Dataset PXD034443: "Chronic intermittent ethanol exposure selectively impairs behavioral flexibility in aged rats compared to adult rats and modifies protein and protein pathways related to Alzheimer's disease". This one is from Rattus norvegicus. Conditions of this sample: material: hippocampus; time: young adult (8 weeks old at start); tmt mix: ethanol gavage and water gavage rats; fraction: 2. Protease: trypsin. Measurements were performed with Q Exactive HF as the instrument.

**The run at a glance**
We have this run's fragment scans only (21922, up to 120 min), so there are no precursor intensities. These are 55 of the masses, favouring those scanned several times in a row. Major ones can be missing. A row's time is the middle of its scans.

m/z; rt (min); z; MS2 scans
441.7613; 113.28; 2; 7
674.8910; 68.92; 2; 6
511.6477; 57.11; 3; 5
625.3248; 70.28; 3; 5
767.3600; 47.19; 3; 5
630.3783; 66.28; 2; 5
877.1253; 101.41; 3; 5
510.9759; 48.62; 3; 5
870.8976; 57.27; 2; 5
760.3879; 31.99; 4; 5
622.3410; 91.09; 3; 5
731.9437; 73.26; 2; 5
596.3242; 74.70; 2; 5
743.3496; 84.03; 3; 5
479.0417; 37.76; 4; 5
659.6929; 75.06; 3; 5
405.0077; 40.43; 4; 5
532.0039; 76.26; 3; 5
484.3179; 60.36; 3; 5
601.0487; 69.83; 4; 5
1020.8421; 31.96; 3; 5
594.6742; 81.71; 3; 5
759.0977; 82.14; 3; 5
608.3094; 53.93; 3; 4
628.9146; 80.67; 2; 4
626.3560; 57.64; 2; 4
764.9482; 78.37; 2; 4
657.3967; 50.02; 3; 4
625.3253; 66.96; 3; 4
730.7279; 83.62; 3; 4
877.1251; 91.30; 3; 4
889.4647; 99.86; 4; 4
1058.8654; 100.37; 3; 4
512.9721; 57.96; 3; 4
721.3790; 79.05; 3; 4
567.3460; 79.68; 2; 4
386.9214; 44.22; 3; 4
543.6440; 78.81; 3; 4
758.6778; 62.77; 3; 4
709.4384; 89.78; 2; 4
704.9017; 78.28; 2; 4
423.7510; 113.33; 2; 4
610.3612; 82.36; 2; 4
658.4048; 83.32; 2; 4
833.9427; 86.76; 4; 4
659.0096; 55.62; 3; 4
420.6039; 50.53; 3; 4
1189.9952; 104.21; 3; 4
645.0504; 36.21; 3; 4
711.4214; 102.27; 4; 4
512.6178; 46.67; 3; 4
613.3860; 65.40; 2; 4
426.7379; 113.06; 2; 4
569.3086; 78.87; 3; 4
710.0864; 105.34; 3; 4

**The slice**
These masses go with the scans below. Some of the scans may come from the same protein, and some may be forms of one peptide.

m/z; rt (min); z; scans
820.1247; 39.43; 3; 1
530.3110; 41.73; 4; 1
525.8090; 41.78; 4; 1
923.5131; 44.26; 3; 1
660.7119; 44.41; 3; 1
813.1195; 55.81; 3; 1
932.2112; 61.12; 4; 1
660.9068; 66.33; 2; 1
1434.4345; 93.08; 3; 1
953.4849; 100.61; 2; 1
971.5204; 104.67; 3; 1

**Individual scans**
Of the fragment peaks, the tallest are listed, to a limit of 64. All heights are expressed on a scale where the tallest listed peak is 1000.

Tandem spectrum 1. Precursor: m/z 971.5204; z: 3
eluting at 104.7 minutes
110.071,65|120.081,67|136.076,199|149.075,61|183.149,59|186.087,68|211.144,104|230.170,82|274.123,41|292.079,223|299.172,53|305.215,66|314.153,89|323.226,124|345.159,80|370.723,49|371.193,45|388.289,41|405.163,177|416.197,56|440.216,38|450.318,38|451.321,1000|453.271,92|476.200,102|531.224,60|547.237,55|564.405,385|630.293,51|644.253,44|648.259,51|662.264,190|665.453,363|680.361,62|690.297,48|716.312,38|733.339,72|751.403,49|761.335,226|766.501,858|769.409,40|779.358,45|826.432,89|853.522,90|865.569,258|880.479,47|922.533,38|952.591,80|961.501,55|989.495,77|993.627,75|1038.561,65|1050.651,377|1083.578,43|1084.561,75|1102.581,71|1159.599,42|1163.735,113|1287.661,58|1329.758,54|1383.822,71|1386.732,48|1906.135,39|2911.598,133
Call: MC(+57.02)LAADVPLIESGTAGYLGQVTTIK(+304.21)
P(correct): 99%
Source protein: SUMO-activating enzyme subunit 2 (Uba2, B1WC32)
Peak labels: 136.076: imm. Y | 183.149: int(PL-28) | 186.087: int(GQ) | 211.144: int(PL) | 274.123: int(C(+57.02)L) | 292.079: b2 | 299.172: int(LGQ) | 305.215: whole tag | 345.159: int(C(+57.02)LA) | 371.193: int(LAAD) | 405.163: b3 | 416.197: int(C(+57.02)LAA) | 451.321: y1 | 453.271: int(PLIE) | 476.200: b4 | 547.237: b5 | 564.405: y2 | 644.253: b6-18 | 662.264: b6 | 665.453: y3 | 733.339: a7 | 761.335: b7 | 766.501: y4 | 865.569: y5 | 993.627: y6 | 1050.651: y7 | 1084.561: b10 | 1163.735: y8 | 1383.822: y10

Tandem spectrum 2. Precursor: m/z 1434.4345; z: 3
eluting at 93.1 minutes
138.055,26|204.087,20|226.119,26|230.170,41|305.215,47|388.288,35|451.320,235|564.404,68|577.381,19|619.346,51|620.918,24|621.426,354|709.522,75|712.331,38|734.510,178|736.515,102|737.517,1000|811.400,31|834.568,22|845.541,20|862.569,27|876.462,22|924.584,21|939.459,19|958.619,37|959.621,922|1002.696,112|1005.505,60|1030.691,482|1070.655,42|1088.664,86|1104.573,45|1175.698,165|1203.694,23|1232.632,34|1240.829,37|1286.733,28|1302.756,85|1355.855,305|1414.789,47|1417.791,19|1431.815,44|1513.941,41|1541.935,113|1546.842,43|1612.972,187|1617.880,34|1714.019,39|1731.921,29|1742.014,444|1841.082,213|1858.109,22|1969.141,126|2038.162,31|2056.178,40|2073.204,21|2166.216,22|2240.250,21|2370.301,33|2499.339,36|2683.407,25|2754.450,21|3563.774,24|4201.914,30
Call: (+304.21)-K(+304.21)PPVPLDWAEVQSQGEEANADQQSEPQLGLK(+304.21)
P(correct): 99%
Source protein: SUMO-activating enzyme subunit 2 (Uba2, B1WC32)
Peak labels: 226.119: int(PQ) | 305.215: whole tag | 451.320: y1 | 564.404: y2 | 619.346: int(PPVPLD) | 620.918: b6^2 | 621.426: y3 | 709.522: a1 | 712.331: int(PLDWAE) | 734.510: y4 | 737.517: b1 | 834.568: b2 | 845.541: y5-17 | 862.569: y5 | 959.621: y6 | 1002.696: a4 | 1030.691: b4 | 1070.655: y7-18 | 1088.664: y7 | 1175.698: y8 | 1240.829: b6 | 1286.733: y9-17 | 1355.855: b7 | 1414.789: y10-17 | 1431.815: y10 | 1513.941: a8 | 1541.935: b8 | 1546.842: y11 | 1612.972: b9 | 1617.880: y12 | 1714.019: a10 | 1731.921: y13 | 1742.014: b10 | 1841.082: b11 | 1969.141: b12 | 2038.162: b13-18 | 2056.178: b13 | 2166.216: b14-18 | 2370.301: b16 | 2499.339: b17

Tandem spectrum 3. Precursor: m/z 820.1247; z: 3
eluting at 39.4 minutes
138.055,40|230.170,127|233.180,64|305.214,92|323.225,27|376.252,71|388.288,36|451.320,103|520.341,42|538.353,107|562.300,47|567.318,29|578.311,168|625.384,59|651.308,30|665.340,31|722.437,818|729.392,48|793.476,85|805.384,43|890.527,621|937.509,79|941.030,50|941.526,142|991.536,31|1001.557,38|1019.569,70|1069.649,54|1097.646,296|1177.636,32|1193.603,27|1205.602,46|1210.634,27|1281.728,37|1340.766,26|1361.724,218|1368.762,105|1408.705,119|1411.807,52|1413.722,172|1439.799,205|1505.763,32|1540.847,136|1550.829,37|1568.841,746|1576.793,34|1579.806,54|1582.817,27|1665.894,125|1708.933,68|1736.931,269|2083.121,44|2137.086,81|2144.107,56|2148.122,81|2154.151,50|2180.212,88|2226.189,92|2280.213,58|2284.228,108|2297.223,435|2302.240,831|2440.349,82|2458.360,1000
Call: (+304.21)-ASDSK(+304.21)PSSAEPAPSSK(+304.21)
P(correct): 99%
Source protein: Brain abundant, membrane attached signal protein 1 (Basp1, A0ABK0LPS0)
Peak labels: 305.214: whole tag | 376.252: b1 | 451.320: y1 | 520.341: y2-18 | 538.353: y2 | 578.311: b3 | 625.384: y3 | 665.340: b4 | 722.437: y4 | 793.476: y5 | 890.527: y6 | 941.030: y13^2 | 1001.557: y7-18 | 1019.569: y7 | 1069.649: a5 | 1097.646: b5 | 1177.636: y9 | 1281.728: b7 | 1340.766: a8 | 1361.724: y11 | 1368.762: b8 | 1411.807: a9 | 1439.799: b9 | 1540.847: a10 | 1550.829: b10-18 | 1568.841: b10 | 1665.894: b11 | 1708.933: a12 | 1736.931: b12 | 2083.121: y15 | 2458.360: precursor

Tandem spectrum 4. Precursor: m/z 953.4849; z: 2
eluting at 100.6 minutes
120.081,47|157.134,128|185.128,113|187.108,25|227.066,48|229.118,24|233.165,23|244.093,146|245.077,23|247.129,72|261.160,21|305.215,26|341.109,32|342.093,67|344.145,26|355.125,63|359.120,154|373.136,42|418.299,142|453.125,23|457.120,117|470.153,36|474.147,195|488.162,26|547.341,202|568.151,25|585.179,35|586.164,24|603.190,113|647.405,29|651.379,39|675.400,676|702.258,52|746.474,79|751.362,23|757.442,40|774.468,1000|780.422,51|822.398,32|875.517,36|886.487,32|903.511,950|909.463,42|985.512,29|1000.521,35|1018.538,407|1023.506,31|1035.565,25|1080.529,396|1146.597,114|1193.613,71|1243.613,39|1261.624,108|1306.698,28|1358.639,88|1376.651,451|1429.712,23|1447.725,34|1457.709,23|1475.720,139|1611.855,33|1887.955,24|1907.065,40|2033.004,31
Call: (+304.21)-LEQVEDQDDVIALD
P(correct): 99%
Source protein: SUMO-activating enzyme subunit 2 (Uba2, B1WC32)
Peak labels: 157.134: int(IA-28) | 185.128: int(IA) | 227.066: int(ED-18) | 229.118: y2-18 | 244.093: int(DQ) | 245.077: int(ED) | 247.129: y2 | 305.215: whole tag | 344.145: int(VED) | 355.125: int(EDQ-18) | 359.120: int(DQD) | 373.136: int(EDQ) | 418.299: b1 | 474.147: int(DQDD) | 488.162: int(EDQD) | 547.341: b2 | 647.405: a3 | 675.400: b3 | 746.474: a4 | 757.442: b4-17 | 774.468: b4 | 875.517: a5 | 886.487: b5-17 | 903.511: b5 | 1000.521: b6-18 | 1018.538: b6 | 1146.597: b7 | 1243.613: b8-18 | 1261.624: b8 | 1358.639: b9-18 | 1376.651: b9 | 1447.725: a10 | 1457.709: b10-18 | 1475.720: b10

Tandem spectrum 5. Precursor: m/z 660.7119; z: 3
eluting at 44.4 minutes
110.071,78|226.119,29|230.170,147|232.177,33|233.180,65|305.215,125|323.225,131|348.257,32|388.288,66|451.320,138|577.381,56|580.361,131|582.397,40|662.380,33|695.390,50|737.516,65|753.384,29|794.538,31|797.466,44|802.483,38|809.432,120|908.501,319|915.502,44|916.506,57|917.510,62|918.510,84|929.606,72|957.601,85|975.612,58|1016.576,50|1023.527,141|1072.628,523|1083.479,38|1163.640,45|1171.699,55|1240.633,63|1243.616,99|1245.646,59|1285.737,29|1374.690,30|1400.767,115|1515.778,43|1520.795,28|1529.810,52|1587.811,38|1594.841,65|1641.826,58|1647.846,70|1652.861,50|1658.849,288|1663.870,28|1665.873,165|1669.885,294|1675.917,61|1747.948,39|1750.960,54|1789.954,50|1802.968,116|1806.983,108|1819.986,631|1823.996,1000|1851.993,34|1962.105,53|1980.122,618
Call: (+304.21)-K(+304.21)GYN(+0.98)VNDEK(+304.21)
P(correct): 99%
Source protein: Brain acid soluble protein 1 (Basp1, Q05175)
Peak labels: 305.215: whole tag | 451.320: y1 | 580.361: y2 | 695.390: y3 | 737.516: b1 | 794.538: b2 | 809.432: y4 | 908.501: y5 | 929.606: a3 | 957.601: b3 | 1023.527: y6 | 1072.628: b4 | 1171.699: b5 | 1243.616: y8 | 1285.737: b6 | 1400.767: b7 | 1529.810: b8 | 1980.122: precursor

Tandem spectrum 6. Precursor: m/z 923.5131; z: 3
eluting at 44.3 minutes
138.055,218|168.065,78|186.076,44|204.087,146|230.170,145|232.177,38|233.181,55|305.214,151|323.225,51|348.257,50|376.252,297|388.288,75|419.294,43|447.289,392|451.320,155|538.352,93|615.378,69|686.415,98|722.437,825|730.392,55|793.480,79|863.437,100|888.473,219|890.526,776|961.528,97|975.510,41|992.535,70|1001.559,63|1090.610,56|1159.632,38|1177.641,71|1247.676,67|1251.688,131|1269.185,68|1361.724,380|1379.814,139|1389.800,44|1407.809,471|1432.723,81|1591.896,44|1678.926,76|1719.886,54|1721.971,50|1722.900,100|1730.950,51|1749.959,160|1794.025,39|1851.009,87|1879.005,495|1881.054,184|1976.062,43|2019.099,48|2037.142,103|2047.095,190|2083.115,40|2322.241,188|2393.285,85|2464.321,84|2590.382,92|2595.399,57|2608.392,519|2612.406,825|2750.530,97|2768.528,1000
Relative to scan 3, the neutral mass is about 310.17 Da heavier. Shared peaks include that scan's y1, y2, y4, y5, y6, y9, y11 and y15. Shifted by that mass: scan 3's b3 to 888.473 (b7 here), b4 to 975.510 (b8 here), b5 to 1407.809 (b9 here), b7 to 1591.896 (b11 here), b8 to 1678.926 (b12 here).
Call: (+304.21)-AAPAASDSK(+304.21)PSSAEPAPSSK(+304.21)
P(correct): 99%
Source protein: a variant or close relative of Brain acid soluble protein 1 (Basp1, Q05175)
Peak labels: 305.214: whole tag | 348.257: a1 | 376.252: b1 | 419.294: a2 | 447.289: b2 | 451.320: y1 | 538.352: y2 | 615.378: b4 | 686.415: b5 | 722.437: y4 | 793.480: y5 | 888.473: b7 | 890.526: y6 | 975.510: b8 | 1001.559: y7-18 | 1090.610: y8 | 1177.641: y9 | 1361.724: y11 | 1379.814: a9 | 1389.800: b9-18 | 1407.809: b9 | 1591.896: b11 | 1678.926: b12 | 1721.971: a13 | 1749.959: b13 | 1794.025: y12 | 1851.009: a14 | 1879.005: b14 | 1881.054: y13 | 1976.062: b15 | 2019.099: a16 | 2047.095: b16 | 2083.115: y15 | 2322.241: y18 | 2393.285: y19 | 2768.528: precursor

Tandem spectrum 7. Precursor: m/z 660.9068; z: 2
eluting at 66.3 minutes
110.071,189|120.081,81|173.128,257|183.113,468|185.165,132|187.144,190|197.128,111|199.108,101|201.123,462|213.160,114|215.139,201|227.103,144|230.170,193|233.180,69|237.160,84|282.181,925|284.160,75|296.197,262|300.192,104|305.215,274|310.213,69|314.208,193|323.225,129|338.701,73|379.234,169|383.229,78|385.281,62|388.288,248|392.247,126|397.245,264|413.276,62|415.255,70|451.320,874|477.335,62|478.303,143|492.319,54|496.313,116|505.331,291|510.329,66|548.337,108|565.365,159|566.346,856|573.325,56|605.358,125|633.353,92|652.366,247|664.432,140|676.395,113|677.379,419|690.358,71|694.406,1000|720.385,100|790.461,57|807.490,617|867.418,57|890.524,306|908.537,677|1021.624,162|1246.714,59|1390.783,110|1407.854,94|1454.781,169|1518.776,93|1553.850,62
Call: VTVLTLQDK(+304.21)
P(correct): 99%
Source protein: SUMO-activating enzyme subunit 2 (Uba2, B1WC32)
Peak labels: 173.128: a2 | 183.113: b2-18 | 185.165: int(VL-28) | 187.144: int(LT-28) | 197.128: int(LT-18) | 201.123: b2 | 213.160: int(VL) | 215.139: int(LT) | 282.181: b3-18 | 296.197: int(TVL-18) | 300.192: b3 | 305.215: whole tag | 314.208: int(TVL) | 385.281: a4 | 413.276: b4 | 415.255: int(TVLT) | 451.320: y1 | 496.313: b5-18 | 548.337: y2-18 | 566.346: y2 | 676.395: y3-18 | 677.379: y3-17 | 694.406: y3 | 790.461: y4-17 | 807.490: y4 | 890.524: y5-18 | 908.537: y5 | 1021.624: y6

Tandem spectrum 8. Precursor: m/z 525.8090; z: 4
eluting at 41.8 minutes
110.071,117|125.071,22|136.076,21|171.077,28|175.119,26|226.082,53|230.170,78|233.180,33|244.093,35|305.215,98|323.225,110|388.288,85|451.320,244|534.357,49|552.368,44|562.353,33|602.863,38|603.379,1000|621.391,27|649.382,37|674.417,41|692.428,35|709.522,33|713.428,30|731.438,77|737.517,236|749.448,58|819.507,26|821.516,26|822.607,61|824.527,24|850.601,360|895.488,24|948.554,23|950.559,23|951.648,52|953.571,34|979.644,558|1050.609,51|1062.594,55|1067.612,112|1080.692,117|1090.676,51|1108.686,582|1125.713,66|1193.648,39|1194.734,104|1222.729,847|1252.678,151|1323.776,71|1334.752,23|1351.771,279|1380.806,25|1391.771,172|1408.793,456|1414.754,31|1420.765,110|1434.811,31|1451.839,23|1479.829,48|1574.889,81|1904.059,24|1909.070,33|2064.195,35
Call: (+304.21)-K(+304.21)LEENEGAS(-18.01)TK(+304.21)
P(correct): 85%
Also possible: (+304.21)-K(+304.21)LEENEGAST(-18.01)K(+304.21) (5%)
Source protein: SUMO-activating enzyme subunit 2 (Uba2, B1WC32)
Peak labels (first sequence): 171.077: int(S(-18.01)T) | 226.082: int(EN-18) | 244.093: int(EN) | 305.215: whole tag | 451.320: y1 | 534.357: y2-18 | 552.368: y2 | 602.863: b5-18^2 | 603.379: y3-18 | 621.391: y3 | 674.417: y4-18 | 692.428: y4 | 709.522: a1 | 731.438: y5-18 | 737.517: b1 | 749.448: y5 | 822.607: a2 | 850.601: b2 | 951.648: a3 | 979.644: b3 | 1050.609: precursor^2 | 1080.692: a4 | 1090.676: b4-18 | 1108.686: b4 | 1194.734: a5 | 1222.729: b5 | 1323.776: a6 | 1334.752: b6-17 | 1351.771: b6 | 1380.806: a7 | 1391.771: b7-17 | 1408.793: b7 | 1451.839: a8 | 1479.829: b8

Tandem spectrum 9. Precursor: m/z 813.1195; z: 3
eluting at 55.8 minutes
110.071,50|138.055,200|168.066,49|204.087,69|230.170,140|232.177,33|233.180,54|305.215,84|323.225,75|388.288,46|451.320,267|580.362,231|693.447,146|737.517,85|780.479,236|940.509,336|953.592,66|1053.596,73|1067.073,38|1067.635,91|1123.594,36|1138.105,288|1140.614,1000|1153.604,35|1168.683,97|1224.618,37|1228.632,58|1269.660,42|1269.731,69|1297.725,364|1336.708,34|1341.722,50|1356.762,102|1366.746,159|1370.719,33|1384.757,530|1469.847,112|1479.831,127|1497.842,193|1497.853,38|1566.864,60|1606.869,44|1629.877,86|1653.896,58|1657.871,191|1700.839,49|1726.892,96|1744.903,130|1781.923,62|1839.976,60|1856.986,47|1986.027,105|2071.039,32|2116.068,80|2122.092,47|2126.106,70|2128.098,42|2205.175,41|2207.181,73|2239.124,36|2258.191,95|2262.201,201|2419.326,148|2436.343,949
Call: (+304.21)-K(+304.21)SENTESIC(+57.02)SLEK(+304.21)
P(correct): 99%
Source protein: UPF3B, regulator of nonsense mediated mRNA decay (Upf3b, A0A0U1RRP3)
Peak labels: 305.215: whole tag | 451.320: y1 | 580.362: y2 | 693.447: y3 | 737.517: b1 | 780.479: y4 | 940.509: y5 | 953.592: b3 | 1053.596: y6 | 1067.635: b4 | 1123.594: y7-17 | 1168.683: b5 | 1269.660: y8 | 1269.731: a6 | 1297.725: b6 | 1356.762: a7 | 1366.746: b7-18 | 1370.719: y9 | 1384.757: b7 | 1469.847: a8 | 1479.831: b8-18 | 1497.842: b8 | 1629.877: a9 | 1657.871: b9 | 1700.839: y12 | 1726.892: b10-18 | 1744.903: b10 | 1839.976: b11-18

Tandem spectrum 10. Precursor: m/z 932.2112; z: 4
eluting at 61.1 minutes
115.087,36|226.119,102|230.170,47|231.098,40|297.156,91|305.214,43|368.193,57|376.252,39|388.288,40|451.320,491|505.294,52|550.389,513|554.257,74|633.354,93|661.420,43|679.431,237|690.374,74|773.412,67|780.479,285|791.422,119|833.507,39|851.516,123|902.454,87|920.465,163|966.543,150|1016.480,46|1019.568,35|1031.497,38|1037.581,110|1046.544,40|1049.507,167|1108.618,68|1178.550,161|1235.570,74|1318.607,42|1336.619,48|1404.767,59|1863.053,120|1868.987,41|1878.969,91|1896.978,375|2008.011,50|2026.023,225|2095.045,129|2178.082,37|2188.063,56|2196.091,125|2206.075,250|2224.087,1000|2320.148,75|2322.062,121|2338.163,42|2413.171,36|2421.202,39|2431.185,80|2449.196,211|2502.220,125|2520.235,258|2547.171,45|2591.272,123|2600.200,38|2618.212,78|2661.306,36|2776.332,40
Call: (+304.21)-AEGAGTEEEGTQK(+304.21)ES(+79.97)EPQAAADATEVK(+304.21)
P(correct): 85%
Also possible: (+304.21)-AEGAGTEEEGT(+79.97)QK(+304.21)ESEPQAAADATEVK(+304.21) (10%)
Source protein: Brain acid soluble protein 1 (Basp1, Q05175)
Peak labels (first sequence): 226.119: int(PQ) | 231.098: int(TE) | 297.156: int(PQA) | 305.214: whole tag | 368.193: int(PQAA) | 376.252: b1 | 451.320: y1 | 505.294: b2 | 550.389: y2 | 554.257: int(PQAAAD) | 633.354: b4 | 661.420: y3-18 | 679.431: y3 | 690.374: b5 | 773.412: b6-18 | 780.479: y4 | 791.422: b6 | 833.507: y5-18 | 851.516: y5 | 902.454: b7-18 | 920.465: b7 | 966.543: y6 | 1019.568: y7-18 | 1031.497: b8-18 | 1037.581: y7 | 1049.507: b8 | 1108.618: y8 | 1178.550: b9 | 1235.570: b10 | 1318.607: b11-18 | 1336.619: b11 | 1404.767: y11 | 1868.987: a13 | 1878.969: b13-18 | 1896.978: b13 | 2008.011: b14-18 | 2026.023: b14 | 2095.045: b15-98 | 2224.087: b16-98 | 2322.062: b16 | 2449.196: b18-98 | 2520.235: b19-98 | 2547.171: b18 | 2591.272: b20-98 | 2600.200: b19-18 | 2618.212: b19

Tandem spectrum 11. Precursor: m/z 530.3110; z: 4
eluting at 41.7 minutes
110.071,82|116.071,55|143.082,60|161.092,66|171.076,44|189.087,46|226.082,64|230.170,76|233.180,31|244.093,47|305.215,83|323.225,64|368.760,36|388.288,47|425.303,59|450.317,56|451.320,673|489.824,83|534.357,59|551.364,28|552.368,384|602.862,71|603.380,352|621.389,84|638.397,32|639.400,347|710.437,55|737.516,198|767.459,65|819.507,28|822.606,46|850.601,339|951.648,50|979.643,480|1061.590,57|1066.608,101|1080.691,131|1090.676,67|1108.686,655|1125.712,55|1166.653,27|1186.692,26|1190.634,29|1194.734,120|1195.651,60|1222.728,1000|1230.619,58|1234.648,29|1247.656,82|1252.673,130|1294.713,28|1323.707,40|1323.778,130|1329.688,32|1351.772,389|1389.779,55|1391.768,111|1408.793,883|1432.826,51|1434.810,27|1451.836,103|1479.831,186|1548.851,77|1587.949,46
Relative to scan 8, the neutral mass is about 18.01 Da heavier. Shared peaks include that scan's b3, b4, b5, b6, b7, b8, y1 and y2. Moved by the same mass: scan 8's y3 to 639.400, y4 to 710.437, y5 to 767.459.
Call: (+304.21)-K(+304.21)LEENEGASTK(+304.21)
P(correct): 99%
Source protein: SUMO-activating enzyme subunit 2 (Uba2, B1WC32)
Peak labels: 161.092: int(ST-28) | 171.076: int(ST-18) | 189.087: int(ST) | 226.082: int(EN-18) | 244.093: int(EN) | 305.215: whole tag | 451.320: y1 | 534.357: y2-18 | 552.368: y2 | 602.862: b5-18^2 | 621.389: y3-18 | 639.400: y3 | 710.437: y4 | 737.516: b1 | 767.459: y5 | 822.606: a2 | 850.601: b2 | 951.648: a3 | 979.643: b3 | 1080.691: a4 | 1090.676: b4-18 | 1108.686: b4 | 1194.734: a5 | 1222.728: b5 | 1323.778: a6 | 1351.772: b6 | 1391.768: b7-17 | 1408.793: b7 | 1451.836: a8 | 1479.831: b8 | 1548.851: b9-18

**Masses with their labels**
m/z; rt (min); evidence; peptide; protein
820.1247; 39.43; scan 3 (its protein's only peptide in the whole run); (+304.21)-ASDSK(+304.21)PSSAEPAPSSK(+304.21); Basp1 (rests on one peptide)
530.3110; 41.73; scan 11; (+304.21)-K(+304.21)LEENEGASTK(+304.21); Uba2
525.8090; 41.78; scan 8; (+304.21)-K(+304.21)LEENEGAS(-18.01)TK(+304.21) (site uncertain); Uba2
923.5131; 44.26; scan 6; (+304.21)-AAPAASDSK(+304.21)PSSAEPAPSSK(+304.21); a variant or close relative of Basp1
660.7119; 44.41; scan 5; (+304.21)-K(+304.21)GYN(+0.98)VNDEK(+304.21); Basp1
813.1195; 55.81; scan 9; (+304.21)-K(+304.21)SENTESIC(+57.02)SLEK(+304.21); Upf3b
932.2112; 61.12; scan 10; (+304.21)-AEGAGTEEEGTQK(+304.21)ES(+79.97)EPQAAADATEVK(+304.21) (site uncertain); Basp1
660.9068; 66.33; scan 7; VTVLTLQDK(+304.21); Uba2
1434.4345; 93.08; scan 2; (+304.21)-K(+304.21)PPVPLDWAEVQSQGEEANADQQSEPQLGLK(+304.21); Uba2
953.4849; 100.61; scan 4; (+304.21)-LEQVEDQDDVIALD; Uba2
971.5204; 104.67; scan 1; MC(+57.02)LAADVPLIESGTAGYLGQVTTIK(+304.21); Uba2

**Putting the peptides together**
- Scans 1, 2, 4, 7, 8 and 11: 5 peptides of SUMO-activating enzyme subunit 2 (Uba2, B1WC32). These scans cover residues 128-152, 277-307, 458-466, 612-622 and 626-639 of its 639 residues.
- Scans 5, 6 and 10: 3 peptides of Brain acid soluble protein 1 (Basp1, Q05175) or of its close relatives.